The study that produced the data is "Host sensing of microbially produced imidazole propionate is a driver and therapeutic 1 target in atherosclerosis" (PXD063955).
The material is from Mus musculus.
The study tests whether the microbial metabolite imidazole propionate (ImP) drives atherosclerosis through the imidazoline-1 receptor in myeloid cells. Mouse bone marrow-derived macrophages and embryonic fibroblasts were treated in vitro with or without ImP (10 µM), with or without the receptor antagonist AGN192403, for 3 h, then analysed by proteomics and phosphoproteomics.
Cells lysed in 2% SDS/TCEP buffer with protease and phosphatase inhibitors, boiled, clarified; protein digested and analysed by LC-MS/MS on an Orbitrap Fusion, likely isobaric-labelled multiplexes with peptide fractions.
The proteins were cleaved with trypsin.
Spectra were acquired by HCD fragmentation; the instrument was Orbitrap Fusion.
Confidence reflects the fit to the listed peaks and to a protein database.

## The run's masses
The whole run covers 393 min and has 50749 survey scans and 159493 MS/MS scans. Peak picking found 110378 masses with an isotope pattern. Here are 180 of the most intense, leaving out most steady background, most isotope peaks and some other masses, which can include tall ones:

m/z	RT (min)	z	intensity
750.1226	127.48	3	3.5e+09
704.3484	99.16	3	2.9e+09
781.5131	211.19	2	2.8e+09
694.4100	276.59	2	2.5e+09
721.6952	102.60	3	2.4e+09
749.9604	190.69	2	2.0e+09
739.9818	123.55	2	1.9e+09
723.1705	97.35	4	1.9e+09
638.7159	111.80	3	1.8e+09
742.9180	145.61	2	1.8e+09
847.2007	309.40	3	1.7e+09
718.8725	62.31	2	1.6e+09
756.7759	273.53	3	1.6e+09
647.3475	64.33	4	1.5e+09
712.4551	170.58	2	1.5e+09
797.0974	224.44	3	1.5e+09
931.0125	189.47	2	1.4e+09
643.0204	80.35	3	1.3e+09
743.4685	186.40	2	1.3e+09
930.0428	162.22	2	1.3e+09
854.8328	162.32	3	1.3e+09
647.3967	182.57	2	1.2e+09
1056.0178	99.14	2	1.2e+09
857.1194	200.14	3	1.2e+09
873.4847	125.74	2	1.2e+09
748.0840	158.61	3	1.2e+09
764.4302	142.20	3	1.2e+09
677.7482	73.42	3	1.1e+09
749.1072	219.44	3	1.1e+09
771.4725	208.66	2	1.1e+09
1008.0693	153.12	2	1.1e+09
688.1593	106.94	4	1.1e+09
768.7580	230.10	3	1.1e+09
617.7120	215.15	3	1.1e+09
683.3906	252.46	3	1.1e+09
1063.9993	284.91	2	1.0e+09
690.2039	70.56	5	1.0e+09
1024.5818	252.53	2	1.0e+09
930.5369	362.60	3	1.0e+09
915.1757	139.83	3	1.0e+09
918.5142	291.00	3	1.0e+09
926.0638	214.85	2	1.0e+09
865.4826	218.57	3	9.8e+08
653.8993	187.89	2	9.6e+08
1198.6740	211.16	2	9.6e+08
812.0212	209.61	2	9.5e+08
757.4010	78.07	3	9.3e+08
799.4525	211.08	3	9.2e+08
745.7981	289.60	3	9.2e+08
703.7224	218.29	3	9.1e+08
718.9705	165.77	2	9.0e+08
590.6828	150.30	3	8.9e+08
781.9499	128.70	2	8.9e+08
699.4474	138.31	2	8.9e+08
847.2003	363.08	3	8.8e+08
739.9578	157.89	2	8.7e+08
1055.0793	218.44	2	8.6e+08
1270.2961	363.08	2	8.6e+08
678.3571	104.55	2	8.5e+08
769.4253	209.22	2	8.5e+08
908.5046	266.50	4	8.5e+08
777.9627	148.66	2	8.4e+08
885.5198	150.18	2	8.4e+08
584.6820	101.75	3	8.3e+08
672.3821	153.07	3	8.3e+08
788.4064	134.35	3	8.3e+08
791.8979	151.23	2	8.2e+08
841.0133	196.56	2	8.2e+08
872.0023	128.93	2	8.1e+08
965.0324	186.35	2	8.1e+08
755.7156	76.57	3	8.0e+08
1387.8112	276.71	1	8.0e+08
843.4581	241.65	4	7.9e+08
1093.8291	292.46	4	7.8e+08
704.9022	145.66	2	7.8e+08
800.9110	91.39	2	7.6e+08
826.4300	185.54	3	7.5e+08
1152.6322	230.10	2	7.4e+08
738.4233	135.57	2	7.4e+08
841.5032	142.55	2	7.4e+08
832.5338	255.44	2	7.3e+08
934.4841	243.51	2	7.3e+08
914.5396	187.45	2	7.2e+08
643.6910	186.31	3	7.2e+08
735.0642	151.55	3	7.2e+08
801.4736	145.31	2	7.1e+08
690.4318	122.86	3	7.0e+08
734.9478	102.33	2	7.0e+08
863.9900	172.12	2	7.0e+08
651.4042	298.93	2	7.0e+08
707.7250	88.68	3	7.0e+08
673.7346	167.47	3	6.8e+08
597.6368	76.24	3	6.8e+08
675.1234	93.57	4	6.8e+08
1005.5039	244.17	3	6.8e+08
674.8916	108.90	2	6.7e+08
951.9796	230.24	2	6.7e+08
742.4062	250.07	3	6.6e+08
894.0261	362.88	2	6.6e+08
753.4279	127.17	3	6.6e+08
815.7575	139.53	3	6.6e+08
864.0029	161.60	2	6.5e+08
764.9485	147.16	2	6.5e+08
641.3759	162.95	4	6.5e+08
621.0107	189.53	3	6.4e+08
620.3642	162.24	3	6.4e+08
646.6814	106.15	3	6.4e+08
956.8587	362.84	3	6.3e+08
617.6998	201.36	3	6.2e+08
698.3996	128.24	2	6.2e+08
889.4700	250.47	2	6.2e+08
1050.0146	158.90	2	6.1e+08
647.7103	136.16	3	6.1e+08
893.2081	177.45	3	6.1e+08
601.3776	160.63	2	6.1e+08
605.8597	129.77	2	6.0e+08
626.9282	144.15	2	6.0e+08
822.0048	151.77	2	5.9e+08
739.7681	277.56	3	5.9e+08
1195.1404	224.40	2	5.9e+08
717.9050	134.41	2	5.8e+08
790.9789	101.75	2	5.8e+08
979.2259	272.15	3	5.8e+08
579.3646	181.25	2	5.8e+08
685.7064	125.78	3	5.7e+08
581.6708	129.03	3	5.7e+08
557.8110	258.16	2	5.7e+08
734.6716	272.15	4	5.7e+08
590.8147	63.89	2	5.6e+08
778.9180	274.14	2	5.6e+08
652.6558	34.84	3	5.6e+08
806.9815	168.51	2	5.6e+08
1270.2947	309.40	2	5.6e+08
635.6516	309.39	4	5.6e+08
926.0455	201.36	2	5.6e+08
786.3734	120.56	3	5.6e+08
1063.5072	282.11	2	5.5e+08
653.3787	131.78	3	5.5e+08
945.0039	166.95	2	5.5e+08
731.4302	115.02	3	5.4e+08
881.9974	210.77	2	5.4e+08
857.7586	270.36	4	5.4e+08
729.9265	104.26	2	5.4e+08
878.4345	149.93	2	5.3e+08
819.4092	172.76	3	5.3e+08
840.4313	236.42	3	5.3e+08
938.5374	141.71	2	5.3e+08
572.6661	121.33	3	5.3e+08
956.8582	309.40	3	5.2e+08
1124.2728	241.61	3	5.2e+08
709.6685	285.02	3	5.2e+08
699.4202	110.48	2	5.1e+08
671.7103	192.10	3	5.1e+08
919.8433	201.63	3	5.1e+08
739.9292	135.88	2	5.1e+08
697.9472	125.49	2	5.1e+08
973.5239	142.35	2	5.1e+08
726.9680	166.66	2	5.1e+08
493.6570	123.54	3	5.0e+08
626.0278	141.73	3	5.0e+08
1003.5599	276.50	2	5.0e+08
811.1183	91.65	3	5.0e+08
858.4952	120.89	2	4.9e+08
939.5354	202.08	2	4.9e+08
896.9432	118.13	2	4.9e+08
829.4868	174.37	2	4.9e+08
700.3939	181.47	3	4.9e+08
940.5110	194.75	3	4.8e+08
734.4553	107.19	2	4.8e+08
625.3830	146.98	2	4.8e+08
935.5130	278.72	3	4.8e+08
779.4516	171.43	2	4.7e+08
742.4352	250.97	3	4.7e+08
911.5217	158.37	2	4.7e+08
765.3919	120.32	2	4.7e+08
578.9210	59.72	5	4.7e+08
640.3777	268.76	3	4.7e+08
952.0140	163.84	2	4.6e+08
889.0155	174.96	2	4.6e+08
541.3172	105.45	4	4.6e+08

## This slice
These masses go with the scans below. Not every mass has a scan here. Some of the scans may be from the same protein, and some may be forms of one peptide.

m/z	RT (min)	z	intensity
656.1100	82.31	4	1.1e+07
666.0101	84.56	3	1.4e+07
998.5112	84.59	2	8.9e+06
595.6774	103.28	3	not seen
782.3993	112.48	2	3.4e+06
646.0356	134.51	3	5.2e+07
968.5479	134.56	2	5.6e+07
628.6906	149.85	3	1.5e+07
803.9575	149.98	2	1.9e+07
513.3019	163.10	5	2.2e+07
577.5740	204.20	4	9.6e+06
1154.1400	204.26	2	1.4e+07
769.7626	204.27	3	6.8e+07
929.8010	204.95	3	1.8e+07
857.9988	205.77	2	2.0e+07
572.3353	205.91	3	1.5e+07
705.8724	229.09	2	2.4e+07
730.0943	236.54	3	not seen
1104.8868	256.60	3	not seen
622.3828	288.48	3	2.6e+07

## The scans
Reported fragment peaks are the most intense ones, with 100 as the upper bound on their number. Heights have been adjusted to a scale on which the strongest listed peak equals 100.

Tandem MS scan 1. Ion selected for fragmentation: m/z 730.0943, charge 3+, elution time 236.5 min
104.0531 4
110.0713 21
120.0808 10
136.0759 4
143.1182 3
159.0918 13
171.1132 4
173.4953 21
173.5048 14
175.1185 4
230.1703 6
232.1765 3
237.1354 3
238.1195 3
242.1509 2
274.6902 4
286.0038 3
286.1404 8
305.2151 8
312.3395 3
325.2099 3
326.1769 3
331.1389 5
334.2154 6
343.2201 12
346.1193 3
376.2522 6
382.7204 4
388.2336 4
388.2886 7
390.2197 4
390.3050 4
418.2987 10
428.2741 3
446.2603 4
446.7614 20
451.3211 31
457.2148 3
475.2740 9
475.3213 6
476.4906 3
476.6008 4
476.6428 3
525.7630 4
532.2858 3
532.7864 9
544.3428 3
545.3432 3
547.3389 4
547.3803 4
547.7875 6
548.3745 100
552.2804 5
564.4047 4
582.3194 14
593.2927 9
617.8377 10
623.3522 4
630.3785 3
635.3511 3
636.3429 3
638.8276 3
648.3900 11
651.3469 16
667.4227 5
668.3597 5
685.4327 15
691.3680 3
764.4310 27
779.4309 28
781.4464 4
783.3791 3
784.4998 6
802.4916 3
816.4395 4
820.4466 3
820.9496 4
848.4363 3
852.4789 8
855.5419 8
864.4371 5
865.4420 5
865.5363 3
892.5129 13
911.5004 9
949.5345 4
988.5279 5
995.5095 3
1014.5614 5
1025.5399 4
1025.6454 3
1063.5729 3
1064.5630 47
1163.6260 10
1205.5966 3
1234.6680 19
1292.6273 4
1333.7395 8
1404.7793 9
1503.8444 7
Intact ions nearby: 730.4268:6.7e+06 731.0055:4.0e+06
Peptide: (+304.21)-IETMLGDVAVAVHPK(+304.21)
Confidence: 0.99
Source protein: Valine--tRNA ligase (Vars1, Q9Z1Q9)
Ions assigned: 451.32 is y1, 548.37 is y2, 274.69 is y2 2+, 685.43 is y3, 343.22 is y3 2+, 784.50 is y4, 855.54 is y5, 428.27 is y5 2+, 1025.65 is y7, 418.30 is b1, 547.34 is b2, 648.39 is b3, 779.43 is b4, 892.51 is b5, 949.53 is b6, 1064.56 is b7, 1163.63 is b8, 1234.67 is b9, 1333.74 is b10, 1404.78 is b11, 1503.84 is b12, 820.95 is b13 2+, 667.42 is y3-H2O, 630.38 is b3-H2O, 390.31 is a1, 143.12 is internal LG-CO, 171.11 is internal LG, 237.14 is internal VH, 242.15 is internal AVA, 286.14 is internal LGD, 104.05 is immonium M, 110.07 is immonium H, 305.22 is intact tag

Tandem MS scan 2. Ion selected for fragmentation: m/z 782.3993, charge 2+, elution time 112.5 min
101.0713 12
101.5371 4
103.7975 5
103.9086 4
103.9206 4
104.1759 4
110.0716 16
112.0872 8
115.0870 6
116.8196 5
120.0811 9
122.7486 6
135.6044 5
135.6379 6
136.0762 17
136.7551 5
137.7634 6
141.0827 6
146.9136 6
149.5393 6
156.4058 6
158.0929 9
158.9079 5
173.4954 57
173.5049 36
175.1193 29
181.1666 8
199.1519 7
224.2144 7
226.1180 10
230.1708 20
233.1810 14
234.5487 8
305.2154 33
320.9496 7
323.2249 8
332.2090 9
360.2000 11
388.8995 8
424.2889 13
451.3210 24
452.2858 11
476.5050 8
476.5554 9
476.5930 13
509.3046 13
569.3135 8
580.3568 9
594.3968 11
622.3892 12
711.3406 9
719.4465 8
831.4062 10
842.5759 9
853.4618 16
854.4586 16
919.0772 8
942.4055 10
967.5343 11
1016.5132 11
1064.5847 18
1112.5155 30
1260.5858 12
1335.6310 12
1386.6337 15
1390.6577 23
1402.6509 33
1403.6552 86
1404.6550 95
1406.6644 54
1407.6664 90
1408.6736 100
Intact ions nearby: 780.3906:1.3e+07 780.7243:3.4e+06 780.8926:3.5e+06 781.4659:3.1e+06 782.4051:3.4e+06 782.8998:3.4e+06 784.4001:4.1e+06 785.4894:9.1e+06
Peptide: (+304.21)-FGLC(+57.02)AYTSQGR
Confidence: 0.99
Source protein: Valine--tRNA ligase (Vars1, Q9Z1Q9)
Ions assigned: 175.12 is y1, 360.20 is y3, 711.34 is y6, 942.41 is y8, 1112.52 is y10, 452.29 is b1, 509.30 is b2, 622.39 is b3, 853.46 is b5, 1016.51 is b6, 158.09 is y1-NH3, 424.29 is a1, 594.40 is a3, 101.07 is immonium Q, 112.09 is immonium R-NH3, 120.08 is immonium F, 136.08 is immonium Y, 305.22 is intact tag, 854.46 is b5 isotope

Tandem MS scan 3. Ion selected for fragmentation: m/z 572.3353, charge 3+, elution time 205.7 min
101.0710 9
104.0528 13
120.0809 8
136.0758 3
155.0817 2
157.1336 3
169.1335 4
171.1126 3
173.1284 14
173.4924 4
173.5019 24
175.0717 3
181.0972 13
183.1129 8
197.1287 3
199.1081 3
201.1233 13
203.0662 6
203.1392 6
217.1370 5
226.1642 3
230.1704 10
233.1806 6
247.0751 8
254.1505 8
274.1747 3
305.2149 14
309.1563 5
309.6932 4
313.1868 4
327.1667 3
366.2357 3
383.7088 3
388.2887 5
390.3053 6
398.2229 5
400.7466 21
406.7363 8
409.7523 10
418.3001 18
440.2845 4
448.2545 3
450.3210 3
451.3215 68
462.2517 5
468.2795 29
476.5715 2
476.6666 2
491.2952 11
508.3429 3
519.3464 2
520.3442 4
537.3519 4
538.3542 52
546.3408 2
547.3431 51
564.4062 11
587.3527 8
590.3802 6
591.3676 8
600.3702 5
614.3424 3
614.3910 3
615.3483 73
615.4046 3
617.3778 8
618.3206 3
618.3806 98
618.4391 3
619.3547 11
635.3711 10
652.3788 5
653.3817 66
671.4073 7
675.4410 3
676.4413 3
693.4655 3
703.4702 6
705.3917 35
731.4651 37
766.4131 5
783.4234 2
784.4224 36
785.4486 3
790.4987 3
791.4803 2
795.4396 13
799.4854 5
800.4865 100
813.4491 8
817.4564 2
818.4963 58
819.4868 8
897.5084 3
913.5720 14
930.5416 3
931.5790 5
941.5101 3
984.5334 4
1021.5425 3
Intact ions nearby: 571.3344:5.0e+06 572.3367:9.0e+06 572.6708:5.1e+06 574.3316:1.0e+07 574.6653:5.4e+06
Peptide: (+304.21)-LEAISIMDSK(+304.21)
Confidence: 0.99
Source protein: Valine--tRNA ligase (Vars1, Q9Z1Q9)
Ions assigned: 451.32 is y1, 226.16 is y1 2+, 538.35 is y2, 653.38 is y3, 784.42 is y4, 897.51 is y5, 984.53 is y6, 418.30 is b1, 547.34 is b2, 618.38 is b3, 731.47 is b4, 818.50 is b5, 931.58 is b6, 520.34 is y2-H2O, 635.37 is y3-H2O, 766.41 is y4-H2O, 383.71 is y4-H2O 2+, 600.37 is b3-H2O, 800.49 is b5-H2O, 913.57 is b6-H2O, 390.31 is a1, 519.35 is a2, 590.38 is a3, 703.47 is a4, 790.50 is a5, 173.13 is internal IS-CO, 175.07 is internal DS-CO, 183.11 is internal IS-H2O, 201.12 is internal IS, 203.07 is internal DS, 247.08 is internal MD, 104.05 is immonium M, 305.21 is intact tag

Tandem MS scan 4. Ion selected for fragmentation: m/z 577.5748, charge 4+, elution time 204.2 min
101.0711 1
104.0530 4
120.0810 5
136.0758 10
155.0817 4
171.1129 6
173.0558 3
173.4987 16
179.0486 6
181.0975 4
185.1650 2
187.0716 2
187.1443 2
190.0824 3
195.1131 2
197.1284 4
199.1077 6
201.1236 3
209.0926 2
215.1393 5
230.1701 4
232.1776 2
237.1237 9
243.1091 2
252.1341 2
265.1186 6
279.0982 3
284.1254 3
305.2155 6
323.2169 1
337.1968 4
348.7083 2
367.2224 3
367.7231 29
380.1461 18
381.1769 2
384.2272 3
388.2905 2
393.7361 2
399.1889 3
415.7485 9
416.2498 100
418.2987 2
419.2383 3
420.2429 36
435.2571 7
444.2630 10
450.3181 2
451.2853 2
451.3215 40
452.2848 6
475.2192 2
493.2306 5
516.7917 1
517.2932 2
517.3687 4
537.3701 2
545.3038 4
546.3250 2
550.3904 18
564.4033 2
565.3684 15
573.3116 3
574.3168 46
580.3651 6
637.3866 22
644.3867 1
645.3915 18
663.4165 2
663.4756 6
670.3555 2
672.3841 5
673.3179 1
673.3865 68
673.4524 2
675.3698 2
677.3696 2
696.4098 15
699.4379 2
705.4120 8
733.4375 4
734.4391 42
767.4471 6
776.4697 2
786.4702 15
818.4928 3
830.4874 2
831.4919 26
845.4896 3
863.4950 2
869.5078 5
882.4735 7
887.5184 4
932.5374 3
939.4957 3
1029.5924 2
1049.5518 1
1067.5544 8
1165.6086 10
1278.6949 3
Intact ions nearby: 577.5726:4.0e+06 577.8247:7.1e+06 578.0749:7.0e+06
Peptide: (+304.21)-DPGVITYDLPTPPGEK(+304.21)
Confidence: 0.99
Source protein: Valine--tRNA ligase (Vars1, Q9Z1Q9)
Ions assigned: 451.32 is y1, 580.37 is y2, 637.39 is y3, 734.44 is y4, 367.72 is y4 2+, 831.49 is y5, 416.25 is y5 2+, 932.54 is y6, 1029.59 is y7, 420.24 is b1, 517.29 is b2, 574.32 is b3, 673.39 is b4, 786.47 is b5, 887.52 is b6, 1165.61 is b8, 1278.69 is b9, 869.51 is b6-H2O, 546.33 is a3, 645.39 is a4, 155.08 is internal PG, 171.11 is internal PT-CO, 181.10 is internal PT-H2O, 187.07 is internal GE, 187.14 is internal IT-CO, 195.11 is internal PP, 197.13 is internal IT-H2O, 199.11 is internal PT, 215.14 is internal IT, 237.12 is internal TY-CO, 252.13 is internal PPG, 265.12 is internal TY, 279.10 is internal YD, 284.13 is internal PGE, 380.15 is internal TYD, 381.18 is internal PPGE, 493.23 is internal ITYD, 136.08 is immonium Y, 305.22 is intact tag

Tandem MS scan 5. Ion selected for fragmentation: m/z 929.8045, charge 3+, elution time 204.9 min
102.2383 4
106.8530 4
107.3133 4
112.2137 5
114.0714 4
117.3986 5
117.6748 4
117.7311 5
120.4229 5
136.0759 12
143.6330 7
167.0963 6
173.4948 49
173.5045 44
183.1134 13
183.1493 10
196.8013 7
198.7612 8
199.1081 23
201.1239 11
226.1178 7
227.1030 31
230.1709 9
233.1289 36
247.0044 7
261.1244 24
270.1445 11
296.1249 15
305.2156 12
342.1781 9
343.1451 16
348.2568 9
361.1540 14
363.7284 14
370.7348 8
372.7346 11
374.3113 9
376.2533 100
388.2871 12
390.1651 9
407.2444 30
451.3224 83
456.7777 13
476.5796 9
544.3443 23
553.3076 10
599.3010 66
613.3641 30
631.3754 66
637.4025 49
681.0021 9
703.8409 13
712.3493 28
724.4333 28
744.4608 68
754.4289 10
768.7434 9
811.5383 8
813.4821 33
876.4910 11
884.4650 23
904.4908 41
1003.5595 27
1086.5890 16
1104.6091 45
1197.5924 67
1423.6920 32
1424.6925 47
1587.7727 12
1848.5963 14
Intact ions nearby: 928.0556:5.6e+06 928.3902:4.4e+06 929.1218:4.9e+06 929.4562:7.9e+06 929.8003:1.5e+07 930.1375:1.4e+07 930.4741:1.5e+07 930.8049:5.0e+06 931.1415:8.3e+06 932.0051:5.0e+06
Peptide: (+304.21)-APASLC(+57.02)VTPYPEPSEC(+57.02)SWK(+304.21)
Confidence: 0.99
Source protein: Valine--tRNA ligase (Vars1, Q9Z1Q9)
Ions assigned: 451.32 is y1, 637.40 is y2, 724.43 is y3, 884.47 is y4, 1197.59 is y7, 599.30 is y7 2+, 1423.69 is y9, 712.35 is y9 2+, 376.25 is b1, 544.34 is b3, 631.38 is b4, 744.46 is b5, 904.49 is b6, 1003.56 is b7, 1104.61 is b8, 703.84 is y9-NH3 2+, 613.36 is b4-H2O, 1086.59 is b8-H2O, 348.26 is a1, 876.49 is a6, 183.11 is internal SL-H2O, 199.11 is internal TP, 201.12 is internal SL, 227.10 is internal PE, 233.13 is internal PY-CO, 261.12 is internal PY, 343.15 is internal SLC(+57.02)-H2O, 361.15 is internal SLC(+57.02), 390.17 is internal YPE, 136.08 is immonium Y, 305.22 is intact tag, 1424.69 is y9 isotope

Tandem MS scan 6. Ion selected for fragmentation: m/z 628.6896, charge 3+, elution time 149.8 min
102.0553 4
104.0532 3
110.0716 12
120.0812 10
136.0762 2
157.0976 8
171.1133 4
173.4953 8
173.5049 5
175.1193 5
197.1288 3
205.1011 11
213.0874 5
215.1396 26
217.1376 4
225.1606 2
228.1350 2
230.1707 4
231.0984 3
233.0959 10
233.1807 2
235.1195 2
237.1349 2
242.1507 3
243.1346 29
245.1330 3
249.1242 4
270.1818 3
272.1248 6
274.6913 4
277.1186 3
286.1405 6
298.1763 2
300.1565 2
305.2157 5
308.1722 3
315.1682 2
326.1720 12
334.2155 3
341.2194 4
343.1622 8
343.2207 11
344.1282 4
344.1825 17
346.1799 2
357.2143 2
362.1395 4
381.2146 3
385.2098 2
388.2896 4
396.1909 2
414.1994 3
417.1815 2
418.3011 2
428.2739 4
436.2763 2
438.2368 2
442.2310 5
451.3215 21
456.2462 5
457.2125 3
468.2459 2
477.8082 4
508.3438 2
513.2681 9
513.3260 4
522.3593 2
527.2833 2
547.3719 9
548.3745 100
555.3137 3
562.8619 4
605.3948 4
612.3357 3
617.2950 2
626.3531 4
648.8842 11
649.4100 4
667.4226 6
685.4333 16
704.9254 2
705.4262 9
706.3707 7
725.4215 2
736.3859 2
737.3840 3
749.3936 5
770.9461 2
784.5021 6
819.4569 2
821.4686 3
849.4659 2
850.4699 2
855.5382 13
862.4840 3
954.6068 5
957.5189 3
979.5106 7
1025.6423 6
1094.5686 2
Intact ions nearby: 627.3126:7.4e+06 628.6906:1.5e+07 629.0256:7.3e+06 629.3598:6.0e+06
Compared with scan 1, the neutral mass is about 304.21 Da lighter. Shared peaks include that scan's y2, y2 2+, y3, y3 2+, y4, y5, y5 2+ and y7. Shifted by that mass: scan 1's b3 to 344.18.
Peptide: IETMLGDVAVAVHPK(+304.21)
Confidence: 0.99
Source protein: Valine--tRNA ligase (Vars1, Q9Z1Q9)
Ions assigned: 451.32 is y1, 548.37 is y2, 274.69 is y2 2+, 685.43 is y3, 343.22 is y3 2+, 784.50 is y4, 855.54 is y5, 428.27 is y5 2+, 954.61 is y6, 477.81 is y6 2+, 1025.64 is y7, 513.33 is y7 2+, 562.86 is y8 2+, 648.88 is y10 2+, 705.43 is y11 2+, 770.95 is y12 2+, 821.47 is y13 2+, 243.13 is b2, 344.18 is b3, 667.42 is y3-H2O, 326.17 is b3-H2O, 457.21 is b4-H2O, 215.14 is a2, 171.11 is internal LG, 205.10 is internal TM-CO, 213.09 is internal ET-H2O, 217.14 is internal ML-CO, 231.10 is internal ET, 233.10 is internal TM, 235.12 is internal HP, 237.13 is internal VH, 242.15 is internal AVA, 245.13 is internal ML, 270.18 is internal VAV, 272.12 is internal GDV, 286.14 is internal LGD, 308.17 is internal AVH, 341.22 is internal VAVA, 343.16 is internal GDVA, 344.13 is internal ETM-H2O, 346.18 is internal TML, 362.14 is internal ETM, 385.21 is internal LGDV, 417.18 is internal MLGD, 102.06 is immonium E, 104.05 is immonium M, 110.07 is immonium H, 305.22 is intact tag

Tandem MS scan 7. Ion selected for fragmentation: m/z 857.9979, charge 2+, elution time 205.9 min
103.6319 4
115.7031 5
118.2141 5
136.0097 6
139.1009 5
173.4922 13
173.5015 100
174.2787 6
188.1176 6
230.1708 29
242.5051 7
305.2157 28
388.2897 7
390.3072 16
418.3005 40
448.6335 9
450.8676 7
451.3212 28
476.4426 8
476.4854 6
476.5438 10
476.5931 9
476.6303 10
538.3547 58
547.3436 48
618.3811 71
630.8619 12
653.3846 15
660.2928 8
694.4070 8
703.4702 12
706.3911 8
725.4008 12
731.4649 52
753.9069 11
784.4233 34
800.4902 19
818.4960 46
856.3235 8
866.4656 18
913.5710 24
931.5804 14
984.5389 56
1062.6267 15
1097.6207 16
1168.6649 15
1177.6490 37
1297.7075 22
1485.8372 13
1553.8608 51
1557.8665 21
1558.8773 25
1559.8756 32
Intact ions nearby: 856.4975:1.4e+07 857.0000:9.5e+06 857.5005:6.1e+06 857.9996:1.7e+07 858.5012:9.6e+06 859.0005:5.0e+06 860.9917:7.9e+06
Same neutral mass as scan 3, at another charge and at about the same time. Recurring here: scan 3's b4, b5, b6, y1, y2, y3, y4 and y6.
Peptide: (+304.21)-LEAISIMDSK(+304.21)
Confidence: 0.99
Source protein: Valine--tRNA ligase (Vars1, Q9Z1Q9)
Ions assigned: 451.32 is y1, 538.35 is y2, 653.38 is y3, 784.42 is y4, 984.54 is y6, 1097.62 is y7, 1168.66 is y8, 1297.71 is y9, 418.30 is b1, 547.34 is b2, 618.38 is b3, 731.46 is b4, 818.50 is b5, 931.58 is b6, 1062.63 is b7, 1177.65 is b8, 800.49 is b5-H2O, 913.57 is b6-H2O, 390.31 is a1, 703.47 is a4, 305.22 is intact tag

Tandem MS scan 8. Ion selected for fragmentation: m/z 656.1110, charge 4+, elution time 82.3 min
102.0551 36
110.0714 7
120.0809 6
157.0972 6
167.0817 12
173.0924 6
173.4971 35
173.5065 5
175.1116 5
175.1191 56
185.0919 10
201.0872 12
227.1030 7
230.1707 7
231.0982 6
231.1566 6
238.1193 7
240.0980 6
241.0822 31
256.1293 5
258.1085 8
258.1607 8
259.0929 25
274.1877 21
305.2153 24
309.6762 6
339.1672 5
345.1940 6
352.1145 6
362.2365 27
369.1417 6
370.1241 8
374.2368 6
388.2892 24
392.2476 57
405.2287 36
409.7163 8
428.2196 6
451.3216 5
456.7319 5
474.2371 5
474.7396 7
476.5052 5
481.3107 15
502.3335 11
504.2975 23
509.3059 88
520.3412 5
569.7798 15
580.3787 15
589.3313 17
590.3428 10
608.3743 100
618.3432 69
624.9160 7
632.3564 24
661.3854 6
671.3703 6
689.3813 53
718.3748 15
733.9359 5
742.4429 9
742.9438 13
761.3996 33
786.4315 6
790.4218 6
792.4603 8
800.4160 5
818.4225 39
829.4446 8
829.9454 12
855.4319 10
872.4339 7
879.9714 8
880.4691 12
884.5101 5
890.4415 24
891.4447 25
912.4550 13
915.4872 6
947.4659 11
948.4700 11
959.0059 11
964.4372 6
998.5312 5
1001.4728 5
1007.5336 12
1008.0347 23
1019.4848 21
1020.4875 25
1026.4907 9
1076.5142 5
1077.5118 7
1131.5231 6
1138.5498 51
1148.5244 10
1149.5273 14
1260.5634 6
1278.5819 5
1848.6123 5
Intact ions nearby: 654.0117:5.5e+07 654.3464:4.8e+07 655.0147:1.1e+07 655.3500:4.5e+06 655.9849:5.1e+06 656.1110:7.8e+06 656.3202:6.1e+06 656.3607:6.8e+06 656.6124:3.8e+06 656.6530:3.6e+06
Peptide: (+304.21)-GFVPSATSK(+304.21)PEGHESLVDR
Confidence: 0.99
Source protein: Valine--tRNA ligase (Vars1, Q9Z1Q9)
Ions assigned: 175.12 is y1, 589.33 is y5, 718.37 is y6, 855.43 is y7, 428.22 is y7 2+, 912.46 is y8, 456.73 is y8 2+, 1138.55 is y10, 569.78 is y10 2+, 829.44 is y12 2+, 879.97 is y13 2+, 915.49 is y14 2+, 959.01 is y15 2+, 1007.53 is y16 2+, 362.24 is b1, 509.31 is b2, 608.37 is b3, 792.46 is b5, 742.44 is b9 2+, 998.53 is y16-H2O 2+, 733.94 is b9-NH3 2+, 481.31 is a2, 580.38 is a3, 238.12 is internal PSA-H2O, 256.13 is internal PSA, 102.06 is immonium E, 110.07 is immonium H, 120.08 is immonium F, 305.22 is intact tag, 742.94 is b9 2+ isotope, 829.95 is y12 2+ isotope, 880.47 is y13 2+ isotope, 1008.03 is y16 2+ isotope
Apparently also in the isolation window: (+304.21)-SPEAEEEEEQVMVR (3+, m/z 655.99): 274.19 is y2, 405.23 is y3, 504.30 is y4, 618.34 is b3, 632.36 is y5, 689.38 is b4, 761.40 is y6, 818.42 is b5, 890.44 is y7, 947.47 is b6, 1019.48 is y8, 1076.51 is b7, 1148.52 is y9

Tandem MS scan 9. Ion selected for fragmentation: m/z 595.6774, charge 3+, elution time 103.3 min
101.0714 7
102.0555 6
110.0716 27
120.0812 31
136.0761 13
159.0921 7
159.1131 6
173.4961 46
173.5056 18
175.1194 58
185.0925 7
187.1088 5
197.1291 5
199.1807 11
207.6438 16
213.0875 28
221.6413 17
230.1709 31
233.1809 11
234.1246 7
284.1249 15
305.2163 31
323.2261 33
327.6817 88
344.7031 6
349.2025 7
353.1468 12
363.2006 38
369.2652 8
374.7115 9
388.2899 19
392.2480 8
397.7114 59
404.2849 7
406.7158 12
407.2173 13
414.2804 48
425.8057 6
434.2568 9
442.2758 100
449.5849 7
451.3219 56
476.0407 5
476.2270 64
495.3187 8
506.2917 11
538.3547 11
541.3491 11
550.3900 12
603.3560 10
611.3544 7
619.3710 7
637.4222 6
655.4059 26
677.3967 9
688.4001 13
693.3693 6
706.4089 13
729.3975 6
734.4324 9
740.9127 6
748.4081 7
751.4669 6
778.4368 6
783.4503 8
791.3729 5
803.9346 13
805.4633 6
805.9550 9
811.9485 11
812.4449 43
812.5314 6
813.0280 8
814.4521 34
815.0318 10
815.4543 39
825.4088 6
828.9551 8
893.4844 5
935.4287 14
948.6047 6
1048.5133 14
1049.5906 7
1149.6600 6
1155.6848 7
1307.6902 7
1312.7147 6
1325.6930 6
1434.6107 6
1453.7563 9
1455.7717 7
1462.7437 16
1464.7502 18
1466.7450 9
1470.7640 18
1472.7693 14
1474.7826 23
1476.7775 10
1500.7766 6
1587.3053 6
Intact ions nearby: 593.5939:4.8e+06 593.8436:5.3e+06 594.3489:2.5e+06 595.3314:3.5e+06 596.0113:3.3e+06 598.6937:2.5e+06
Peptide: (+304.21)-K(+304.21)LGSSLDWDR
Confidence: 0.90
Source protein: Valine--tRNA ligase (Vars1, Q9Z1Q9)
Ions assigned: 175.12 is y1, 476.23 is y3, 791.37 is y6, 935.43 is y8, 1048.51 is y9, 369.27 is b1 2+, 425.81 is b2 2+, 541.35 is b5 2+, 655.41 is b7 2+, 805.96 is b9 2+, 159.09 is immonium W, 305.22 is intact tag

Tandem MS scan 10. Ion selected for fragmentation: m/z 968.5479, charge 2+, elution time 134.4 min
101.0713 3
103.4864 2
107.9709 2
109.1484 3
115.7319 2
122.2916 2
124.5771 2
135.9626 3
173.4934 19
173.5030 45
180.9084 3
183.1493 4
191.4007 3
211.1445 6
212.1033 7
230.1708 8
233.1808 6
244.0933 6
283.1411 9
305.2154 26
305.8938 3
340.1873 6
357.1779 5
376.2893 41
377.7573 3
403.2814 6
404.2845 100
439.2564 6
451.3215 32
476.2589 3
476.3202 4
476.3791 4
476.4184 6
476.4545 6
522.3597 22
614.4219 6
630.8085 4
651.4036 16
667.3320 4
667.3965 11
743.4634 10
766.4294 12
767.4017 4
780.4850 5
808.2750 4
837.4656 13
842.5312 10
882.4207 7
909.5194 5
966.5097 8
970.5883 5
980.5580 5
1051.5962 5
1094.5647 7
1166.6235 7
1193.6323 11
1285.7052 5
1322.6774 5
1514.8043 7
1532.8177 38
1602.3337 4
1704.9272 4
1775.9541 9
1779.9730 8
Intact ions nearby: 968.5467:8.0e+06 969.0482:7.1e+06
Peptide: (+304.21)-VPLEVQEADEAK(+304.21)
Confidence: 0.99
Source protein: Valine--tRNA ligase (Vars1, Q9Z1Q9)
Ions assigned: 451.32 is y1, 522.36 is y2, 651.40 is y3, 766.43 is y4, 837.47 is y5, 966.51 is y6, 1094.56 is y7, 1193.63 is y8, 1322.68 is y9, 1532.82 is y11, 404.28 is b1, 614.42 is b3, 743.46 is b4, 842.53 is b5, 970.59 is b6, 1285.71 is b9, 1514.80 is y11-H2O, 376.29 is a1, 183.15 is internal PL-CO, 211.14 is internal PL, 340.19 is internal PLE, 357.18 is internal EVQ, 439.26 is internal PLEV, 101.07 is immonium Q, 305.22 is intact tag

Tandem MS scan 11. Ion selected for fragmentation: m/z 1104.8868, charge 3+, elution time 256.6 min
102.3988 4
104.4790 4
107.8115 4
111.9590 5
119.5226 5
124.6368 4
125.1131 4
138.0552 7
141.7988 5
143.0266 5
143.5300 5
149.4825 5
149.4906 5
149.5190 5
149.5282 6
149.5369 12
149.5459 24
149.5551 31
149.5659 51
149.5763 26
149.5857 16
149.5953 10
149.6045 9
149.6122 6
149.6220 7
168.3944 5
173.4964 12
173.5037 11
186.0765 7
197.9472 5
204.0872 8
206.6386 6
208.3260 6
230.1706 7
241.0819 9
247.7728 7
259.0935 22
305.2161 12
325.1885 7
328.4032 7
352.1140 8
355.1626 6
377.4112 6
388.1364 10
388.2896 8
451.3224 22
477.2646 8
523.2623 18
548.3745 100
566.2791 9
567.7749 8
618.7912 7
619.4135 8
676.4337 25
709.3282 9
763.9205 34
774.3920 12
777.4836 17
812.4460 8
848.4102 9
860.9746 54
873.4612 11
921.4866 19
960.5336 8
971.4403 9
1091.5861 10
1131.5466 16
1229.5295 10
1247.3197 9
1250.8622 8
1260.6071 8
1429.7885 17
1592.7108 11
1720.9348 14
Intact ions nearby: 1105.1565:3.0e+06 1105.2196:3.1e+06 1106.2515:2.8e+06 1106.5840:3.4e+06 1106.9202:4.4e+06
Peptide: (+304.21)-GGGGSGGGGTQGAEEEPPPPLQAVLVADSFNR
Confidence: 0.90
Source protein: Translation initiation factor eIF2B subunit epsilon (Eif2b5, Q8CHW4)
Ions assigned: 523.26 is y4, 709.33 is y6, 355.16 is y6 2+, 921.49 is y8, 1091.59 is y10, 1429.79 is y13, 763.92 is y14 2+, 812.45 is y15 2+, 1720.93 is y16, 860.97 is y16 2+, 848.41 is b9, 1592.71 is b16, 388.14 is internal EEE, 305.22 is intact tag

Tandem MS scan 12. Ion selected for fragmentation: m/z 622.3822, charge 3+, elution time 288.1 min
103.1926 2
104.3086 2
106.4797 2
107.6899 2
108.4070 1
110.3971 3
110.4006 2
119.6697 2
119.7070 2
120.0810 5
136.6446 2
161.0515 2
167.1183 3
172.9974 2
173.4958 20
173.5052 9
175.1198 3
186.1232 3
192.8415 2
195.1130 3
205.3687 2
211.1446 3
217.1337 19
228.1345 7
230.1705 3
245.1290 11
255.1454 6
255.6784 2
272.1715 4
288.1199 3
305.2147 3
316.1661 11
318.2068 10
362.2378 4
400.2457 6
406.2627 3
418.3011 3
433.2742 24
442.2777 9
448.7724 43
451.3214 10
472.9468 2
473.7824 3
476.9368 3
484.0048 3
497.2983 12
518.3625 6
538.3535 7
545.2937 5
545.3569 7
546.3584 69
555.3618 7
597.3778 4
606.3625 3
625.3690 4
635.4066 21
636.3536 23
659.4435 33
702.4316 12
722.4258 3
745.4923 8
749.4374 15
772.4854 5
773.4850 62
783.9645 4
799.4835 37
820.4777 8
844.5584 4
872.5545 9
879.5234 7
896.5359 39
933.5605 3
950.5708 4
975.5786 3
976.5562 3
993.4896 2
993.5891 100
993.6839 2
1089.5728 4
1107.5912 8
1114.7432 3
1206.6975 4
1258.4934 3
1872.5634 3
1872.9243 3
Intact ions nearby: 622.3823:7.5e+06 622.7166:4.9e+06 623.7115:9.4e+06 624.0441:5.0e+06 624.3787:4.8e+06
Peptide: (+304.21)-GALINVPPPFLGLPR
Confidence: 0.99
Source protein: Valine--tRNA ligase (Vars1, Q9Z1Q9)
Ions assigned: 175.12 is y1, 272.17 is y2, 442.28 is y4, 555.36 is y5, 702.43 is y6, 799.48 is y7, 400.25 is y7 2+, 896.54 is y8, 448.77 is y8 2+, 993.59 is y9, 497.30 is y9 2+, 1206.70 is y11, 362.24 is b1, 433.27 is b2, 546.36 is b3, 659.44 is b4, 773.49 is b5, 872.55 is b6, 255.15 is y2-NH3, 976.56 is y9-NH3, 518.36 is a3, 745.49 is a5, 844.56 is a6, 167.12 is internal PP-CO, 195.11 is internal PP, 211.14 is internal LP, 217.13 is internal PF-CO, 228.13 is internal IN, 245.13 is internal PF, 625.37 is internal PPFLGL, 120.08 is immonium F, 305.21 is intact tag

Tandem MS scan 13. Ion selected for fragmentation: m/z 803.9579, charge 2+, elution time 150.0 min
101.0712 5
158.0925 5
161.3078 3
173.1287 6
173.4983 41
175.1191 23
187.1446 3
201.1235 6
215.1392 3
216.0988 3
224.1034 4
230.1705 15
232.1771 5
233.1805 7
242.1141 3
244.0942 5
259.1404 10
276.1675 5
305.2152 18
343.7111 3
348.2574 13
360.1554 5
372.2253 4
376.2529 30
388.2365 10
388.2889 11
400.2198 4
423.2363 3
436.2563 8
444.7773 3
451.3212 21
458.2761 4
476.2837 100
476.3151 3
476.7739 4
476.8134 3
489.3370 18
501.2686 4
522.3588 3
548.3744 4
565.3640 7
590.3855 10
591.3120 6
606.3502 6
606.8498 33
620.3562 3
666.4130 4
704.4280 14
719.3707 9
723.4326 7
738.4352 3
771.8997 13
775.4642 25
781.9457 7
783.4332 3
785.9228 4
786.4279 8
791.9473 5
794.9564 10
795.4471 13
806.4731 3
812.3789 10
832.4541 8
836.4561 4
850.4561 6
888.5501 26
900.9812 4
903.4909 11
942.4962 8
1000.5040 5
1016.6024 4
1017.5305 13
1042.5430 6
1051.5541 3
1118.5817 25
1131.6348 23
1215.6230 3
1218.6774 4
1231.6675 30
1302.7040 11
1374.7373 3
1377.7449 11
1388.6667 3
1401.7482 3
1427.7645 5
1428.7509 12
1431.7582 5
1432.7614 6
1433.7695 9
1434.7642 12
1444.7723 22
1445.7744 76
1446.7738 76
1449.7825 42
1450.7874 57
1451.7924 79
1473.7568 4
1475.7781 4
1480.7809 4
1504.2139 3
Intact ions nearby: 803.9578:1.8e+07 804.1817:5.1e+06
Peptide: (+304.21)-ALTNAIQDSLTR
Confidence: 0.99
Source protein: Valine--tRNA ligase (Vars1, Q9Z1Q9)
Ions assigned: 175.12 is y1, 276.17 is y2, 476.28 is y4, 591.31 is y5, 719.37 is y6, 832.45 is y7, 903.49 is y8, 1017.53 is y9, 1118.58 is y10, 1231.67 is y11, 376.25 is b1, 489.34 is b2, 590.39 is b3, 704.43 is b4, 775.46 is b5, 888.55 is b6, 1016.60 is b7, 1131.63 is b8, 1218.68 is b9, 158.09 is y1-NH3, 259.14 is y2-NH3, 372.23 is y3-NH3, 458.28 is y4-H2O, 1000.50 is y9-NH3, 348.26 is a1, 794.96 is p-H2O 2+, 795.45 is p-NH3 2+, 400.22 is internal LTNA, 101.07 is immonium Q, 305.22 is intact tag

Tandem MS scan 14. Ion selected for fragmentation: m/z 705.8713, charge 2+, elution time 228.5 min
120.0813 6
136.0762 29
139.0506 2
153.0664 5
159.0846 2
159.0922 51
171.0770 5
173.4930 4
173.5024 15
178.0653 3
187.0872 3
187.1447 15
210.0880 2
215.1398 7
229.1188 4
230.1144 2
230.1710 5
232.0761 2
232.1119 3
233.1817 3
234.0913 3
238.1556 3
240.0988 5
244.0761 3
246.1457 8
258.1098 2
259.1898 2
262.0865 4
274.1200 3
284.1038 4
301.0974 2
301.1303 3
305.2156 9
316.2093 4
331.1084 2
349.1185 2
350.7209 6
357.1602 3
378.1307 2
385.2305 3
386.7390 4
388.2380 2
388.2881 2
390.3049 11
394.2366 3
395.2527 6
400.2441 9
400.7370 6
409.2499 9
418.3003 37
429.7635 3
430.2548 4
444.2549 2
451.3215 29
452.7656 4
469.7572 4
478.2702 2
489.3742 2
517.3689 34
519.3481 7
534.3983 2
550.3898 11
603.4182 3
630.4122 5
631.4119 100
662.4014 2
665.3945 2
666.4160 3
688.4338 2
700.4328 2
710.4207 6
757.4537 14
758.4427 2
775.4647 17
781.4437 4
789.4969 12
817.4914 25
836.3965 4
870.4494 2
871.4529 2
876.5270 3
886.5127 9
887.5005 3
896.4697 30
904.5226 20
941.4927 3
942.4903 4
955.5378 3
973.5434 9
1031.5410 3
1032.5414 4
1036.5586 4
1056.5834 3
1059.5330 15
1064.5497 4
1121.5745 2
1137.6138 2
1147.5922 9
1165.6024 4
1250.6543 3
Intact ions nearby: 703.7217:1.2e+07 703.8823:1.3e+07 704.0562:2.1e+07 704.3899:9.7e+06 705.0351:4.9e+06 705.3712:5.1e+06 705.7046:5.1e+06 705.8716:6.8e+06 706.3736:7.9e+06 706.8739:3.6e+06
Peptide: (+304.21)-LVNWSC(+57.02)TLN
Confidence: 0.99
Source protein: Valine--tRNA ligase (Vars1, Q9Z1Q9)
Ions assigned: 246.15 is y2, 418.30 is b1, 517.37 is b2, 631.41 is b3, 817.49 is b4, 904.52 is b5, 1064.55 is b6, 1165.60 is b7, 229.12 is y2-NH3, 886.51 is b5-H2O, 887.50 is b5-NH3, 1147.59 is b7-H2O, 390.30 is a1, 489.37 is a2, 603.42 is a3, 789.50 is a4, 876.53 is a5, 1036.56 is a6, 1137.61 is a7, 187.14 is internal TL-CO, 215.14 is internal TL, 234.09 is internal C(+57.02)T-CO, 244.08 is internal C(+57.02)T-H2O, 262.09 is internal C(+57.02)T, 274.12 is internal WS, 301.13 is internal NW, 331.11 is internal SC(+57.02)T-H2O, 349.12 is internal SC(+57.02)T, 159.09 is immonium W, 305.22 is intact tag

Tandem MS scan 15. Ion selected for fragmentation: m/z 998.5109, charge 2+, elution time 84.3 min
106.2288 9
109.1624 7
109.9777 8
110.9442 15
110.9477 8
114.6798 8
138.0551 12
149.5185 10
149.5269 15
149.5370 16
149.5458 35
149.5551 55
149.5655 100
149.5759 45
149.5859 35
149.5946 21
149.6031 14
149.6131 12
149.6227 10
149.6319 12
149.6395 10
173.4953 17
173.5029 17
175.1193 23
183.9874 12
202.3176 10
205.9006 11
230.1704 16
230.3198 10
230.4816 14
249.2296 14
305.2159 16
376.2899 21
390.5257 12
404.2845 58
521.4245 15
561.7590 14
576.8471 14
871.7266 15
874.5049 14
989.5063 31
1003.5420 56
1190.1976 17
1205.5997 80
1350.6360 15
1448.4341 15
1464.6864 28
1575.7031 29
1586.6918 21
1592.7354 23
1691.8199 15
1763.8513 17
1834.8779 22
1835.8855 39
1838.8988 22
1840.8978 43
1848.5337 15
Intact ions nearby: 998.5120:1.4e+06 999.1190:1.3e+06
Peptide: (+304.21)-VQGSDSDEEVVVATTR
Confidence: 0.90
Source protein: Valine--tRNA ligase (Vars1, Q9Z1Q9)
Ions assigned: 175.12 is y1, 874.50 is y8, 1003.54 is y9, 1205.60 is y11, 1464.69 is y14, 1592.74 is y15, 404.28 is b1, 1350.64 is b10, 1575.70 is y15-NH3, 376.29 is a1, 989.51 is p-H2O 2+, 305.22 is intact tag

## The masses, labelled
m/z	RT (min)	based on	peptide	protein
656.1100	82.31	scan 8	(+304.21)-GFVPSATSK(+304.21)PEGHESLVDR	Vars1
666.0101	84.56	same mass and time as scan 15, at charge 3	(+304.21)-VQGSDSDEEVVVATTR	Vars1
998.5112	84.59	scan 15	(+304.21)-VQGSDSDEEVVVATTR	Vars1
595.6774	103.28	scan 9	(+304.21)-K(+304.21)LGSSLDWDR	Vars1
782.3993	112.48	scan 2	(+304.21)-FGLC(+57.02)AYTSQGR	Vars1
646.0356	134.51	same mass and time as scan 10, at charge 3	(+304.21)-VPLEVQEADEAK(+304.21)	Vars1
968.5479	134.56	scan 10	(+304.21)-VPLEVQEADEAK(+304.21)	Vars1
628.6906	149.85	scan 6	IETMLGDVAVAVHPK(+304.21)	Vars1
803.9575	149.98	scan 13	(+304.21)-ALTNAIQDSLTR	Vars1
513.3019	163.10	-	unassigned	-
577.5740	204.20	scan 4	(+304.21)-DPGVITYDLPTPPGEK(+304.21)	Vars1
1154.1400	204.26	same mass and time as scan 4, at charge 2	(+304.21)-DPGVITYDLPTPPGEK(+304.21)	Vars1
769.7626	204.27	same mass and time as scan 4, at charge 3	(+304.21)-DPGVITYDLPTPPGEK(+304.21)	Vars1
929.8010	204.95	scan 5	(+304.21)-APASLC(+57.02)VTPYPEPSEC(+57.02)SWK(+304.21)	Vars1
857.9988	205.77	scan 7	(+304.21)-LEAISIMDSK(+304.21)	Vars1
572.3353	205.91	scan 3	(+304.21)-LEAISIMDSK(+304.21)	Vars1
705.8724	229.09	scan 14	(+304.21)-LVNWSC(+57.02)TLN	Vars1
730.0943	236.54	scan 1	(+304.21)-IETMLGDVAVAVHPK(+304.21)	Vars1
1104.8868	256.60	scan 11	(+304.21)-GGGGSGGGGTQGAEEEPPPPLQAVLVADSFNR	Eif2b5
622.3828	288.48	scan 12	(+304.21)-GALINVPPPFLGLPR	Vars1

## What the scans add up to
- Scans 1, 2, 3, 4, 5, 6, 7, 8, 9, 10, 12, 13, 14 and 15: 12 peptides of Valine--tRNA ligase (Vars1, Q9Z1Q9). These scans cover residues 273-288, 354-365, 432-441, 473-481, 521-551, 608-632, 923-933, 966-984, 1081-1099 and 1230-1241 of its 1263 residues.